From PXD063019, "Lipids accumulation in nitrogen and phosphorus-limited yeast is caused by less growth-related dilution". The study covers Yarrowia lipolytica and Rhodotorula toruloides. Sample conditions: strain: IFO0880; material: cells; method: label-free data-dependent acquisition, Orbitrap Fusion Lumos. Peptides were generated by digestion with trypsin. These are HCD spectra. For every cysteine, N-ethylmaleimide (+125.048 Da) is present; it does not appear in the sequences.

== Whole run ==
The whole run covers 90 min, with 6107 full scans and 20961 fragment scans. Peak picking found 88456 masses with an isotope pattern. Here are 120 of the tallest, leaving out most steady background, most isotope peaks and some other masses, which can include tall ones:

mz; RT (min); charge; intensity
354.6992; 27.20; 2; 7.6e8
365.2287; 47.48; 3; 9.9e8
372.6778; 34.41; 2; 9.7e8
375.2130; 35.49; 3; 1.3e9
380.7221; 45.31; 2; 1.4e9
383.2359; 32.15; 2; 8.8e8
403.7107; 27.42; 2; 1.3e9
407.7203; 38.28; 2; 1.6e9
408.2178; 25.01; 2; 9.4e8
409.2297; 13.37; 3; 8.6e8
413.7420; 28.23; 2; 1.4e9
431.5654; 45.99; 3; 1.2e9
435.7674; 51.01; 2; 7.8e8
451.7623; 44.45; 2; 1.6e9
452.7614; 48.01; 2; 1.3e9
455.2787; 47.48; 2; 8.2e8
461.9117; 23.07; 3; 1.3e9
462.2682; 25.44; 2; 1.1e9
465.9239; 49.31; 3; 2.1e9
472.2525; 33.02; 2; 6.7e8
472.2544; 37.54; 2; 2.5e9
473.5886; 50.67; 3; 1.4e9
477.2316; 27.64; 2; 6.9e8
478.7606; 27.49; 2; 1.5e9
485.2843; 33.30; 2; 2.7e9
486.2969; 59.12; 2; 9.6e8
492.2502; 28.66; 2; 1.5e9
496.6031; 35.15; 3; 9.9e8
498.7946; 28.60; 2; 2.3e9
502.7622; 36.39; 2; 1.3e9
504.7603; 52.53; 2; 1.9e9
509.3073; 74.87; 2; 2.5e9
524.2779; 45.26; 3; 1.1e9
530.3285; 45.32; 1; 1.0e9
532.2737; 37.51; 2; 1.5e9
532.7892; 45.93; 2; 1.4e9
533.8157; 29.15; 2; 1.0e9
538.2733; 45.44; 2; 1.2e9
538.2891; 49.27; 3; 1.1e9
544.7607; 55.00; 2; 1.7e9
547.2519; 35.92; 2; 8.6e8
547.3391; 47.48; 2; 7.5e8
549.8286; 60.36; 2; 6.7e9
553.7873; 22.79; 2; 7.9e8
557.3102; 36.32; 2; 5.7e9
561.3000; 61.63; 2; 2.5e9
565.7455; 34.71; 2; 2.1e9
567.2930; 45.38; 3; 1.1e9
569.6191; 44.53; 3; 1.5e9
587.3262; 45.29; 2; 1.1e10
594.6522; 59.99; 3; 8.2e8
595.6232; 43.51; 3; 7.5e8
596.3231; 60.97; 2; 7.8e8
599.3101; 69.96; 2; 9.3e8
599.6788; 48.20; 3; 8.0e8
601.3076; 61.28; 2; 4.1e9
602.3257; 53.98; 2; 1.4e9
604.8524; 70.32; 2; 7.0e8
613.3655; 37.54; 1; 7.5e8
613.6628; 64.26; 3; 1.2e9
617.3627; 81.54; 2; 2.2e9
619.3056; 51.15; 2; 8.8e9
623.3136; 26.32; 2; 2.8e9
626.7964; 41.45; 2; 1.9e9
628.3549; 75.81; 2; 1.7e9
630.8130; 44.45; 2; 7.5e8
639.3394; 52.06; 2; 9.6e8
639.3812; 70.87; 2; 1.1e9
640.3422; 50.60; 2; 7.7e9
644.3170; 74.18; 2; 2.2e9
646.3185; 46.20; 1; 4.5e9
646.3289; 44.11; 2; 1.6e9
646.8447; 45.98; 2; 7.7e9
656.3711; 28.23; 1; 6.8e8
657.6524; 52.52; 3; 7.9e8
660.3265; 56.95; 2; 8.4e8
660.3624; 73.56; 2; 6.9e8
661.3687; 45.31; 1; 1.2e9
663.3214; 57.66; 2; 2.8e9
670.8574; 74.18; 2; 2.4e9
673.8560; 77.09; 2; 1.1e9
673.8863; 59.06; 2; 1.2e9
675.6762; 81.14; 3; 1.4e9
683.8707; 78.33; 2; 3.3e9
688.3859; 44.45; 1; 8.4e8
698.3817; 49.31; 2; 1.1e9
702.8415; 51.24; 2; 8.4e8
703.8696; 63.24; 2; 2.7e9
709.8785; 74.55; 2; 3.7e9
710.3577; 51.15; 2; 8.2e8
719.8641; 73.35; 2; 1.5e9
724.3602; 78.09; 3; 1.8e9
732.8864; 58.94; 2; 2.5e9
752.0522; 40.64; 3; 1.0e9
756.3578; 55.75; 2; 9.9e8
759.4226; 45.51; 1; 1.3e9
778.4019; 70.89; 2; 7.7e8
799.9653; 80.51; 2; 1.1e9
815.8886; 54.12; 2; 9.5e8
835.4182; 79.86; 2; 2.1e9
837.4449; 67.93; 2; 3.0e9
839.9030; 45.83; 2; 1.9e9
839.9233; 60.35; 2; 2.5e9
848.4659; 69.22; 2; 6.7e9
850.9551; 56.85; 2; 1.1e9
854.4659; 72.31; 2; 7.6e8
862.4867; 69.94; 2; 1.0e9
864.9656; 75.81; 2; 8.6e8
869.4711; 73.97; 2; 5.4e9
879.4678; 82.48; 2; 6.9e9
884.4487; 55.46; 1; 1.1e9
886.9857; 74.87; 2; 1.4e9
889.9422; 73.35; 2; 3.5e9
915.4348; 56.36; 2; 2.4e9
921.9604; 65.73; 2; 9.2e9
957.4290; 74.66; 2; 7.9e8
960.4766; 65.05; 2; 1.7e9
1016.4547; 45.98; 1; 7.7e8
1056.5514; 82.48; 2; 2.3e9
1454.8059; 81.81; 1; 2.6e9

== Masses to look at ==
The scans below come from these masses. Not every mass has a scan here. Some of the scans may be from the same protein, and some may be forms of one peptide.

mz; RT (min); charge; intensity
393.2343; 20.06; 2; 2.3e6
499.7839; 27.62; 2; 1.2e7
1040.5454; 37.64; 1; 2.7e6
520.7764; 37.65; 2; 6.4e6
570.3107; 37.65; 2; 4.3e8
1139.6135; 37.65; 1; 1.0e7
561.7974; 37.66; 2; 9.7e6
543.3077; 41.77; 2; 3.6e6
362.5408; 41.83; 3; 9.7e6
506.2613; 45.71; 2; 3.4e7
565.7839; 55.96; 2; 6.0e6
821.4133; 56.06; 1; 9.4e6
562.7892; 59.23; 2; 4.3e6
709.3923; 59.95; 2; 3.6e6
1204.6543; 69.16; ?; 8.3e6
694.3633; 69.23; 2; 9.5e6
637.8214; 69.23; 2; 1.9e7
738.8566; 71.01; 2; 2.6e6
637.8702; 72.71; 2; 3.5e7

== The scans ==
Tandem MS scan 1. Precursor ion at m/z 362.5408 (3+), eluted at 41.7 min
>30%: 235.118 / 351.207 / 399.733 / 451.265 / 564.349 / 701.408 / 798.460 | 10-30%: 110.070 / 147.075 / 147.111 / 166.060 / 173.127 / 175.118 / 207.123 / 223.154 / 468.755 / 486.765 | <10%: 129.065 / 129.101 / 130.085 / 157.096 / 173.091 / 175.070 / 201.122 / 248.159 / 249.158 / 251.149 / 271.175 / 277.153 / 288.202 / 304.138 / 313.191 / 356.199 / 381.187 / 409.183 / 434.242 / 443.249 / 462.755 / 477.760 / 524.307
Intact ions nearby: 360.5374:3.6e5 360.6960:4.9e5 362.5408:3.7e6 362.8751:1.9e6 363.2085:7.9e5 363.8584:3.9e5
Possible identities:
1. LSSPHIYIR (0.99)
Peak identities: [(110.070, "H immonium"), (147.075, "SS-CO internal"), (173.127, "a(2)+"), (175.070, "SS internal"), (175.118, "y(1)+"), (201.122, "b(2)+"), (207.123, "PH-CO internal"), (223.154, "HI-CO internal"), (235.118, "PH internal"), (249.158, "IY-CO internal"), (251.149, "HI internal"), (271.175, "y(2)-NH3+"), (277.153, "IY internal"), (288.202, "y(2)+"), (351.207, "y(5)++"), (399.733, "y(6)++"), (409.183, "SSPH internal"), (434.242, "y(3)-NH3+"), (443.249, "y(7)++"), (451.265, "y(3)+"), (477.760, "y(8)-H2O++"), (486.765, "y(8)++"), (564.349, "y(4)+"), (701.408, "y(5)+"), (798.460, "y(6)+")]

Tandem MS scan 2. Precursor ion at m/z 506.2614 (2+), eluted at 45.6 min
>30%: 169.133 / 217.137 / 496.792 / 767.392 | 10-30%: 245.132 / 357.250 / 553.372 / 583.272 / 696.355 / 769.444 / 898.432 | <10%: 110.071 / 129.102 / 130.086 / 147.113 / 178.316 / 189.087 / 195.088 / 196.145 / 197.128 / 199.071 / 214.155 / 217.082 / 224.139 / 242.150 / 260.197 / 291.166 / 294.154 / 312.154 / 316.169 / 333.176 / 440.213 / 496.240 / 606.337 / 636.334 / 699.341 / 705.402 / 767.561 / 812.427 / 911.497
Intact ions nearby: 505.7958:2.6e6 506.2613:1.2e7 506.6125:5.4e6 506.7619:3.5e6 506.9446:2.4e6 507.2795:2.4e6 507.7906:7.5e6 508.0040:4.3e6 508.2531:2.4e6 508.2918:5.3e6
Possible identities:
1. LMALSYGEK (0.99)
Peak identities: [(129.102, "y(1)-H2O+"), (130.086, "y(1)-NH3+"), (147.113, "y(1)+"), (217.137, "a(2)+"), (245.132, "b(2)+"), (316.169, "b(3)+"), (333.176, "y(3)+"), (496.240, "y(4)+"), (583.272, "y(5)+"), (696.355, "y(6)+"), (767.392, "y(7)+"), (898.432, "y(8)+")]
Apparently also in the isolation window: GHVNVVVIGHVDSGK [z=3] - b(2)+ 195.088, y(3)+ 291.166, b(3)+ 294.154, b(6)+ 606.337, y(7)+ 699.341, b(7)+ 705.402, y(8)+ 812.427, y(9)+ 911.497

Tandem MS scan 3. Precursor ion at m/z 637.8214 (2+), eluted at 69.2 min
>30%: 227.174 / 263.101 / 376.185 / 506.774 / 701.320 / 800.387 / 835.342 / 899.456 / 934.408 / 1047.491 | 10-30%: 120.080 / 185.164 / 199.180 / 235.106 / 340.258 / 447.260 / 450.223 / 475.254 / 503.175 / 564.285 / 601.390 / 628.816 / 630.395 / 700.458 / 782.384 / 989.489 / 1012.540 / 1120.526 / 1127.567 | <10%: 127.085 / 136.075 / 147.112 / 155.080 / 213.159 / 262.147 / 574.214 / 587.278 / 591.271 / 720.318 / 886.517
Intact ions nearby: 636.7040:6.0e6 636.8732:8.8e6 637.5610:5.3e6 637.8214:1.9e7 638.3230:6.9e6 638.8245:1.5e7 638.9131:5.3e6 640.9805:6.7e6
Possible identities:
1. FDLVVNHTSDK (0.99)
Peak identities: [(120.080, "F immonium"), (147.112, "y(1)+"), (185.164, "LV-CO internal"), (213.159, "LV internal"), (235.106, "a(2)+"), (263.101, "b(2)+"), (376.185, "b(3)+"), (447.260, "a(4)+"), (450.223, "y(4)+"), (475.254, "b(4)+"), (506.774, "y(9)++"), (564.285, "y(10)++"), (587.278, "y(5)+"), (628.816, "parent-H2O++"), (701.320, "y(6)+"), (782.384, "y(7)-H2O+"), (800.387, "y(7)+"), (899.456, "y(8)+"), (1012.540, "y(9)+"), (1127.567, "y(10)+")]

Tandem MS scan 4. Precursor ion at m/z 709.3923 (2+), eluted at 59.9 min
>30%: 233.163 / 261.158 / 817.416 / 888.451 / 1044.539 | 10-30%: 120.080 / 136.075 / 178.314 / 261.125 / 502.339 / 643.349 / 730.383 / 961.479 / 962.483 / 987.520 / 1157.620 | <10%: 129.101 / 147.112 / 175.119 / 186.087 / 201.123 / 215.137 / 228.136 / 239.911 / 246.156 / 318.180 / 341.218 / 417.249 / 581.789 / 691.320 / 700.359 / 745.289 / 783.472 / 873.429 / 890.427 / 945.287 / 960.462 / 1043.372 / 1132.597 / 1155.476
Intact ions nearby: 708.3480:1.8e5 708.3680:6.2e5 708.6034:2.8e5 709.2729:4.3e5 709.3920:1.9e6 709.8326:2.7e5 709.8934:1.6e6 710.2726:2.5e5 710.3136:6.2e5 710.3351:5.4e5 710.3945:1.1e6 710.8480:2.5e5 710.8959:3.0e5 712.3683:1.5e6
Possible identities:
1. FLLGVASSPQTAAR (0.99)
Peak identities: [(120.080, "F immonium"), (175.119, "y(1)+"), (228.136, "GVA internal"), (233.163, "a(2)+"), (246.156, "y(2)+"), (261.158, "b(2)+"), (341.218, "LGVA internal"), (643.349, "y(6)+"), (730.383, "y(7)+"), (817.416, "y(8)+"), (888.451, "y(9)+"), (987.520, "y(10)+"), (1044.539, "y(11)+"), (1157.620, "y(12)+")]

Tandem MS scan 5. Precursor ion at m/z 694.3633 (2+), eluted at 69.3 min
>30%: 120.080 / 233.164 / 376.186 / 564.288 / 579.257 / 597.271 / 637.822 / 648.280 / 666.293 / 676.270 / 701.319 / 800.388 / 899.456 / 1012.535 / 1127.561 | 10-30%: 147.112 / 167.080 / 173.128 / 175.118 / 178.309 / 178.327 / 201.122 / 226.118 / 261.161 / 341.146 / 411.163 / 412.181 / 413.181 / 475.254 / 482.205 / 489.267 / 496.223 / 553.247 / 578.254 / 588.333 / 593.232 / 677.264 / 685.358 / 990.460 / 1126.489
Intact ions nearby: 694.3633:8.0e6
Against scan 3, the neutral mass is about 113.08 Da heavier. The two peak together, so the shorter may have broken off the longer in the ion source. Shared peaks include scan 3's y(1)+, y(6)+, y(7)+, y(8)+, y(9)+, y(10)+ and y(10)++. Moved by the same mass: scan 3's b(2)+ to 376.186 (b(3)+ here), b(3)+ to 489.267 (b(4)+ here), b(4)+ to 588.333 (b(5)+ here).
Possible identities:
1. LFDLVVNHTSDK (0.99)
Peak identities: [(120.080, "F immonium"), (147.112, "y(1)+"), (233.164, "a(2)+"), (261.161, "b(2)+"), (376.186, "b(3)+"), (475.254, "FDLV internal"), (489.267, "b(4)+"), (564.288, "y(10)++"), (588.333, "b(5)+"), (637.822, "y(11)++"), (685.358, "parent-H2O++"), (701.319, "y(6)+"), (800.388, "y(7)+"), (899.456, "y(8)+"), (1012.535, "y(9)+"), (1127.561, "y(10)+")]

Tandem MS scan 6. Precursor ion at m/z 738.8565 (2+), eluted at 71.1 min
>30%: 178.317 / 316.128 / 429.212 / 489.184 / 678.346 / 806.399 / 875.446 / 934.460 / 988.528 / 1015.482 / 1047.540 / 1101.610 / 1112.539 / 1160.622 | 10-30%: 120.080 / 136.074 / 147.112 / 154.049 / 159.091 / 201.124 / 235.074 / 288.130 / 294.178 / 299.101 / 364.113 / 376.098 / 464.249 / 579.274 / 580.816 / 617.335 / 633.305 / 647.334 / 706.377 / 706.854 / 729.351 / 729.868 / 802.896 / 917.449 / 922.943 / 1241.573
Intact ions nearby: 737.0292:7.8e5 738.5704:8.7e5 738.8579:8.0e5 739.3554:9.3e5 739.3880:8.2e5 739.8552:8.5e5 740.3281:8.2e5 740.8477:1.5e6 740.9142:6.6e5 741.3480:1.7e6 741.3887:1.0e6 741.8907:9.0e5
Possible identities:
1. M(+15.99)CILDIDTQGVK (0.90)
Peak identities: [(147.112, "y(1)+"), (376.098, "b(2)+"), (489.184, "b(3)+"), (647.334, "y(6)+"), (706.854, "parent-CH4SO++"), (875.446, "y(8)+"), (988.528, "y(9)+"), (1101.610, "y(10)+")]

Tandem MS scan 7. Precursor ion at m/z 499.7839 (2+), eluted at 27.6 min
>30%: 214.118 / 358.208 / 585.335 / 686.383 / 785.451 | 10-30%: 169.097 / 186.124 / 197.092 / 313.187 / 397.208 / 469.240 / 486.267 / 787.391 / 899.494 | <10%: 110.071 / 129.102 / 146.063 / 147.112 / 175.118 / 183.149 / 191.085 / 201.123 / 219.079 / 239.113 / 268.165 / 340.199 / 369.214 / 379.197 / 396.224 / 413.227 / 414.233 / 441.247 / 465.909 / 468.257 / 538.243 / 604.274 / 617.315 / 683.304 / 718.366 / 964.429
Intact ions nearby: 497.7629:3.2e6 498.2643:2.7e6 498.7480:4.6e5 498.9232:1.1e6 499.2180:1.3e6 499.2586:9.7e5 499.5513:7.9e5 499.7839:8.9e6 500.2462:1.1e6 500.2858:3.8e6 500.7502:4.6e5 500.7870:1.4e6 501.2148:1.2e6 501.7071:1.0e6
Possible identities:
1. VNVTVQPGGK (0.99)
Peak identities: [(129.102, "y(1)-H2O+"), (147.112, "y(1)+"), (186.124, "a(2)+"), (197.092, "b(2)-NH3+"), (201.123, "VT internal"), (214.118, "b(2)+"), (313.187, "b(3)+"), (340.199, "y(4)-H2O+"), (358.208, "y(4)+"), (396.224, "b(4)-H2O+"), (397.208, "b(4)-NH3+"), (414.233, "b(4)+"), (441.247, "y(9)-H2O++"), (469.240, "y(5)-NH3+"), (486.267, "y(5)+"), (585.335, "y(6)+"), (686.383, "y(7)+"), (785.451, "y(8)+"), (899.494, "y(9)+")]

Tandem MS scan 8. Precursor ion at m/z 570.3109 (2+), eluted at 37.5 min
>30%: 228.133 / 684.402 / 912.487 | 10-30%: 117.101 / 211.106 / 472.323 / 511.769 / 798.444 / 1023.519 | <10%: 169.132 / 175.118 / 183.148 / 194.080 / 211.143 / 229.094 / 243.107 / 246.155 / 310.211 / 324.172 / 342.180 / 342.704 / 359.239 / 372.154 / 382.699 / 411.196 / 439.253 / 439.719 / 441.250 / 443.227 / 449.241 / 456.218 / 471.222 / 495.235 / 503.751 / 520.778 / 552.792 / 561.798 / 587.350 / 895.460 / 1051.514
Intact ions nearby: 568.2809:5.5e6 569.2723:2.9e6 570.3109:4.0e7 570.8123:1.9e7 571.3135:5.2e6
Possible identities:
1. VQNNPDLLAR (0.99)
Peak identities: [(175.118, "y(1)+"), (211.106, "b(2)-NH3+"), (228.133, "b(2)+"), (229.094, "NN internal"), (243.107, "QN internal"), (246.155, "y(2)+"), (342.180, "b(3)+"), (342.704, "y(6)++"), (359.239, "y(3)+"), (439.253, "PDLL internal"), (456.218, "b(4)+"), (472.323, "y(4)+"), (511.769, "y(9)-H2O++"), (520.778, "y(9)++"), (561.798, "parent-NH3++"), (587.350, "y(5)+"), (684.402, "y(6)+"), (798.444, "y(7)+"), (895.460, "y(8)-NH3+"), (912.487, "y(8)+"), (1023.519, "y(9)-NH3+")]

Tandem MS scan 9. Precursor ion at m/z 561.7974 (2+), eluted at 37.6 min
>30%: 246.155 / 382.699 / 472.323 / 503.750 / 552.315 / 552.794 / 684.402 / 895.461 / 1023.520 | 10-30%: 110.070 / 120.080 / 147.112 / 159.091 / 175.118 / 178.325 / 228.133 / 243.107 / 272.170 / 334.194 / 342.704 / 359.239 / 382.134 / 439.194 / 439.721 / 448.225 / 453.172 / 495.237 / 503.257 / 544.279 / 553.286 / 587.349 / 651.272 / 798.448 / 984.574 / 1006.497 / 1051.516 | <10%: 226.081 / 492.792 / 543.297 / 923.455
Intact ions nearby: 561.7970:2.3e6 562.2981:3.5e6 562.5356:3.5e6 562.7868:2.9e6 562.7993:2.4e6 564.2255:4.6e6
Against scan 8, the neutral mass is about 17.03 Da lighter. The peaks in common include that scan's y(1)+, y(2)+, y(3)+, y(4)+, y(5)+, y(6)+, y(6)++ and y(7)+. Moved by the same mass: that scan's b(4)+ to 439.194, y(8)+ to 895.461.
Possible identities:
1. VQN(-17.03)NPDLLAR (0.75)
2. something unlisted (0.25)
Peak identities: [(175.118, "y(1)+"), (226.081, "QN(-17.03) internal"), (228.133, "b(2)+"), (246.155, "y(2)+"), (334.194, "y(6)-NH3++"), (342.704, "y(6)++"), (359.239, "y(3)+"), (439.194, "b(4)+"), (439.721, "y(8)-NH3++"), (472.323, "y(4)+"), (503.257, "y(9)-H2O++"), (503.750, "y(9)-NH3++"), (552.794, "parent-H2O++"), (553.286, "parent-NH3++"), (587.349, "y(5)+"), (651.272, "b(6)+"), (684.402, "y(6)+"), (798.448, "y(7)+"), (895.461, "y(8)+"), (1006.497, "y(9)-NH3+"), (1023.520, "y(9)+")]

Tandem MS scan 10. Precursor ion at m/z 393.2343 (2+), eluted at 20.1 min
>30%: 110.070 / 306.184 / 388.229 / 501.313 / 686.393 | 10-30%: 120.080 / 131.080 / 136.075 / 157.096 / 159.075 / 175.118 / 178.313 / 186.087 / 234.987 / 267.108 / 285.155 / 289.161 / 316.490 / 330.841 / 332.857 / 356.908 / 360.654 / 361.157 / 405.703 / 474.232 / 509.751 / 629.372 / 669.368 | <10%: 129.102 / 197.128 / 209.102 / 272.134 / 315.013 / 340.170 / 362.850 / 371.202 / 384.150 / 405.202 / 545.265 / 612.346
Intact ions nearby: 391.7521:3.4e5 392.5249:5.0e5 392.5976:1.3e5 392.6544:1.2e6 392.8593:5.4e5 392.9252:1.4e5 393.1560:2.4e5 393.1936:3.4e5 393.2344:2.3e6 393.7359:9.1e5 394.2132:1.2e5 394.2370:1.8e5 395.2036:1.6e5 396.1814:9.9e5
Possible identities:
1. VNAIVNR (0.90)
Peak identities: [(175.118, "y(1)+"), (186.087, "NA internal"), (272.134, "y(2)-NH3+"), (285.155, "b(3)+"), (289.161, "y(2)+"), (371.202, "y(3)-NH3+"), (388.229, "y(3)+"), (501.313, "y(4)+"), (669.368, "y(6)-NH3+"), (686.393, "y(6)+")]

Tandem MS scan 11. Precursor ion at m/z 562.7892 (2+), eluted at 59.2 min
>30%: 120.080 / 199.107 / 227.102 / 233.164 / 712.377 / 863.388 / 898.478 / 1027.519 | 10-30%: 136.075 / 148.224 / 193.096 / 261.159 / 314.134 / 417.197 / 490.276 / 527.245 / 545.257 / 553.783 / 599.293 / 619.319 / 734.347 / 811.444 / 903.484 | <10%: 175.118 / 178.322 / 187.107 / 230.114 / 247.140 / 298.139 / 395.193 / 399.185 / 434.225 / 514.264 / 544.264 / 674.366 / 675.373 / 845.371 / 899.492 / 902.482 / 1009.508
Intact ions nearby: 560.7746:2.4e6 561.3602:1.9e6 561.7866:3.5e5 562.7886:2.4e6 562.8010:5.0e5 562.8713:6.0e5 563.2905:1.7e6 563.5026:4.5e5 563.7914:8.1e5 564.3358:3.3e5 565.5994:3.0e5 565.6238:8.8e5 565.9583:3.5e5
Possible identities:
1. PESVLNFYR (0.99)
Peak identities: [(120.080, "F immonium"), (136.075, "Y immonium"), (175.118, "y(1)+"), (187.107, "SV internal"), (199.107, "a(2)+"), (227.102, "b(2)+"), (314.134, "b(3)+"), (395.193, "b(4)-H2O+"), (514.264, "y(8)++"), (553.783, "parent-H2O++"), (599.293, "y(4)+"), (712.377, "y(5)+"), (811.444, "y(6)+"), (898.478, "y(7)+"), (1009.508, "y(8)-H2O+"), (1027.519, "y(8)+")]

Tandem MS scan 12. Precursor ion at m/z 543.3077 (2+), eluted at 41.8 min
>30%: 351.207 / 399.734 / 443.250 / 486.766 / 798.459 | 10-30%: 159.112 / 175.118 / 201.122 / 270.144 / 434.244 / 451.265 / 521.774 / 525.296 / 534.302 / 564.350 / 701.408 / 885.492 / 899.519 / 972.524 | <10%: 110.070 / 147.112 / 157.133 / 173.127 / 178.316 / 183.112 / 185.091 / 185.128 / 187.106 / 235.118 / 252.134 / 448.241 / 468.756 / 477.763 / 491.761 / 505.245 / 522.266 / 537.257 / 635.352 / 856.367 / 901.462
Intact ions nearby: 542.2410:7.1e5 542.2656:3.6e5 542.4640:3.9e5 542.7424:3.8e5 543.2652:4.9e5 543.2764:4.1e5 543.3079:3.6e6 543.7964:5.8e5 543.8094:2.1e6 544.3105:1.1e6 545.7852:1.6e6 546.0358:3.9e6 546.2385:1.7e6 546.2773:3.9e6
The same neutral mass as scan 1, at another charge and at about the same time. The peaks in common include that scan's y(3)+, y(4)+, y(5)+, y(5)++, y(6)+, y(6)++, y(7)++ and y(8)++.
Possible identities:
1. LSSPHIYIR (0.99)
Peak identities: [(110.070, "H immonium"), (173.127, "a(2)+"), (175.118, "y(1)+"), (183.112, "b(2)-H2O+"), (185.091, "SP internal"), (201.122, "b(2)+"), (235.118, "PH internal"), (270.144, "b(3)-H2O+"), (351.207, "y(5)++"), (399.734, "y(6)++"), (443.250, "y(7)++"), (451.265, "y(3)+"), (477.763, "y(8)-H2O++"), (486.766, "y(8)++"), (522.266, "b(5)+"), (534.302, "parent-H2O++"), (564.350, "y(4)+"), (635.352, "b(6)+"), (701.408, "y(5)+"), (798.459, "y(6)+"), (885.492, "y(7)+"), (972.524, "y(8)+")]

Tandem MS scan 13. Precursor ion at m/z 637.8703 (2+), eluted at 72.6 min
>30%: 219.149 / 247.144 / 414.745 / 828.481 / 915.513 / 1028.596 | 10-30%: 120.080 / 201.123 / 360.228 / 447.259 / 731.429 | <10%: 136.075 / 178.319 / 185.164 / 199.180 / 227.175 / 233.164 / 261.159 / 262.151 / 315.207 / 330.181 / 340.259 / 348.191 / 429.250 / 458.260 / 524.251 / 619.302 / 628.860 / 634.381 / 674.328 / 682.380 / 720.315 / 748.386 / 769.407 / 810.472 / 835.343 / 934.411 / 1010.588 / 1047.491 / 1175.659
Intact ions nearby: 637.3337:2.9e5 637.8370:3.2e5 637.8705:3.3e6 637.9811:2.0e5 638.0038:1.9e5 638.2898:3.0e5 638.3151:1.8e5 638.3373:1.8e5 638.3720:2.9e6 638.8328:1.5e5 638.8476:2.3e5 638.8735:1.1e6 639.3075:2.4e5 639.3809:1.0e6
Possible identities:
1. VFISPPSLSSLK (0.99)
Peak identities: [(120.080, "F immonium"), (201.123, "IS internal"), (219.149, "a(2)+"), (233.164, "FI-CO internal"), (247.144, "b(2)+"), (261.159, "FI internal"), (330.181, "FIS-H2O internal"), (348.191, "FIS internal"), (360.228, "b(3)+"), (414.745, "y(8)++"), (429.250, "b(4)-H2O+"), (447.259, "b(4)+"), (458.260, "y(9)++"), (628.860, "parent-H2O++"), (634.381, "y(6)+"), (731.429, "y(7)+"), (810.472, "y(8)-H2O+"), (828.481, "y(8)+"), (915.513, "y(9)+"), (1010.588, "y(10)-H2O+"), (1028.596, "y(10)+"), (1175.659, "y(11)+")]

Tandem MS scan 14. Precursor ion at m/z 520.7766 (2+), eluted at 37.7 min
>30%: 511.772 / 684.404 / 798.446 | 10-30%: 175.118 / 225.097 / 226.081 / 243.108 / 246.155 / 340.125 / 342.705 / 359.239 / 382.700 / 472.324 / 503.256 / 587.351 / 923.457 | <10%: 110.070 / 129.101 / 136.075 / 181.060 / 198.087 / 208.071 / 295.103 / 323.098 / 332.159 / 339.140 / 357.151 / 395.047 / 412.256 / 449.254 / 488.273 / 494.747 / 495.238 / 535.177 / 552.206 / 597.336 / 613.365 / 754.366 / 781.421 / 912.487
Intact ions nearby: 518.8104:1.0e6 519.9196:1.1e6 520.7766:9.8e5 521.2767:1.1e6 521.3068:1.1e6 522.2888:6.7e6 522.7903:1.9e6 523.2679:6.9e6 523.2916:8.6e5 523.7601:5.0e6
Against scan 8, this peptide measures about 99.07 Da lighter. The two peak together, so the shorter may have broken off the longer in the ion source. The peaks in common include scan 8's y(2)+, y(3)+, y(4)+, y(5)+, y(6)+, y(6)++, y(7)+ and y(8)+. Shifted by that mass: that scan's b(3)+ to 243.108 (b(2)+ here), b(4)+ to 357.151 (b(3)+ here).
Possible identities:
1. QNNPDLLAR (0.99)
Peak identities: [(175.118, "y(1)+"), (225.097, "b(2)-H2O+"), (226.081, "b(2)-NH3+"), (243.108, "b(2)+"), (246.155, "y(2)+"), (339.140, "b(3)-H2O+"), (340.125, "b(3)-NH3+"), (342.705, "y(6)++"), (357.151, "b(3)+"), (359.239, "y(3)+"), (472.324, "y(4)+"), (511.772, "parent-H2O++"), (552.206, "b(5)-NH3+"), (587.351, "y(5)+"), (684.404, "y(6)+"), (781.421, "y(7)-NH3+"), (798.446, "y(7)+"), (912.487, "y(8)+")]

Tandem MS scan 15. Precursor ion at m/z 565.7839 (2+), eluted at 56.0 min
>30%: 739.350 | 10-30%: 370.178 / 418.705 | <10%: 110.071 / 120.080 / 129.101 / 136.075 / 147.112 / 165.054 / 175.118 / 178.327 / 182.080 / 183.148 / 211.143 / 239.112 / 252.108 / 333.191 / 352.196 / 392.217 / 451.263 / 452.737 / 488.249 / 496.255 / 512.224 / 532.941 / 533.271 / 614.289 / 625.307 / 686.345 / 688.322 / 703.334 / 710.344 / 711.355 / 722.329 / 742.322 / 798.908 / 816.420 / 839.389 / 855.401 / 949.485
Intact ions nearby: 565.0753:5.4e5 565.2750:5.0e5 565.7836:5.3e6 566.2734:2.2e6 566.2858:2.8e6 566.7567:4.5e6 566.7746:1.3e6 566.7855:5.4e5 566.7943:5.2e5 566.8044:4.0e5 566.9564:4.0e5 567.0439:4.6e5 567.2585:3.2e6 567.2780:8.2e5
Possible identities:
1. NHPYLNPLY (0.99)
Peak identities: [(110.071, "H immonium"), (136.075, "Y immonium"), (182.080, "y(1)+"), (183.148, "PL-CO internal"), (211.143, "PL internal"), (252.108, "b(2)+"), (370.178, "b(6)++"), (392.217, "y(3)+"), (418.705, "b(7)++"), (488.249, "y(4)-H2O+"), (512.224, "b(4)+"), (625.307, "b(5)+"), (711.355, "a(6)+"), (722.329, "b(6)-NH3+"), (739.350, "b(6)+"), (949.485, "b(8)+")]

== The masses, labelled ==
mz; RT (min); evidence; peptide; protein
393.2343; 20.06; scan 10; VNAIVNR; RHTO0S09e03950g1_1 (A0A061B4J8)
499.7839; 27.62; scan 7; VNVTVQPGGK; Mini-chromosome maintenance complex-binding protein (A0A2T0A7A3)
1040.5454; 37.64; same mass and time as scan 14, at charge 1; QNNPDLLAR; Glycoside hydrolase superfamily (A0A2T0AJ65)
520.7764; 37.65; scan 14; QNNPDLLAR; Glycoside hydrolase superfamily (A0A2T0AJ65)
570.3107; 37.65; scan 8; VQNNPDLLAR; Glycoside hydrolase superfamily (A0A2T0AJ65)
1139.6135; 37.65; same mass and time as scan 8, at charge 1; VQNNPDLLAR; Glycoside hydrolase superfamily (A0A2T0AJ65)
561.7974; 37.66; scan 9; VQN(-17.03)NPDLLAR (uncertain); Glycoside hydrolase superfamily (A0A2T0AJ65), if the peptide is right
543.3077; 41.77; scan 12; LSSPHIYIR; RHTO0S09e03950g1_1 (A0A061B4J8)
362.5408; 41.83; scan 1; LSSPHIYIR; RHTO0S09e03950g1_1 (A0A061B4J8)
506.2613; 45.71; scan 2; LMALSYGEK; Mini-chromosome maintenance complex-binding protein (A0A2T0A7A3)
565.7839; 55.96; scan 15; NHPYLNPLY; Guanylate kinase (A0A0K3CQM3)
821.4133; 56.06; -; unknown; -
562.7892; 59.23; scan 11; PESVLNFYR; Glycoside hydrolase superfamily (A0A2T0AJ65)
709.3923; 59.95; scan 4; FLLGVASSPQTAAR; Galactosyltransferase-domain containing protein (A0A0K3CAG9)
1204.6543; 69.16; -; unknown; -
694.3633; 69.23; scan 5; LFDLVVNHTSDK; Glycoside hydrolase superfamily (A0A2T0AJ65)
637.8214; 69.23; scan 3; FDLVVNHTSDK; Glycoside hydrolase superfamily (A0A2T0AJ65)
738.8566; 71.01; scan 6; M(+15.99)CILDIDTQGVK; Guanylate kinase (A0A0K3CQM3)
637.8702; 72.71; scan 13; VFISPPSLSSLK; Guanylate kinase (A0A0K3CQM3)

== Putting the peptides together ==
- Scans 1, 10 and 12: 2 peptides of RHTO0S09e03950g1_1 (RHTO0S_09e03950g, A0A061B4J8). These scans cover residues 46-54 and 126-132 of its 222 residues.
- Scans 2 and 7: 2 peptides of Mini-chromosome maintenance complex-binding protein (AAT19DRAFT_15460, A0A2T0A7A3). These scans cover residues 492-500 and 573-582 of its 594 residues.
- Scans 3, 5, 8, 11 and 14: 5 peptides of Glycoside hydrolase superfamily (AAT19DRAFT_9135, A0A2T0AJ65). These scans cover residues 106-117, 425-434 and 490-498 of its 589 residues. Scan 9 may belong here too.
- Scans 6, 13 and 15: 3 peptides of Guanylate kinase (FGENESH: predicted gene_16.160, A0A0K3CQM3). These scans cover residues 101-112 and 117-137 of its 207 residues.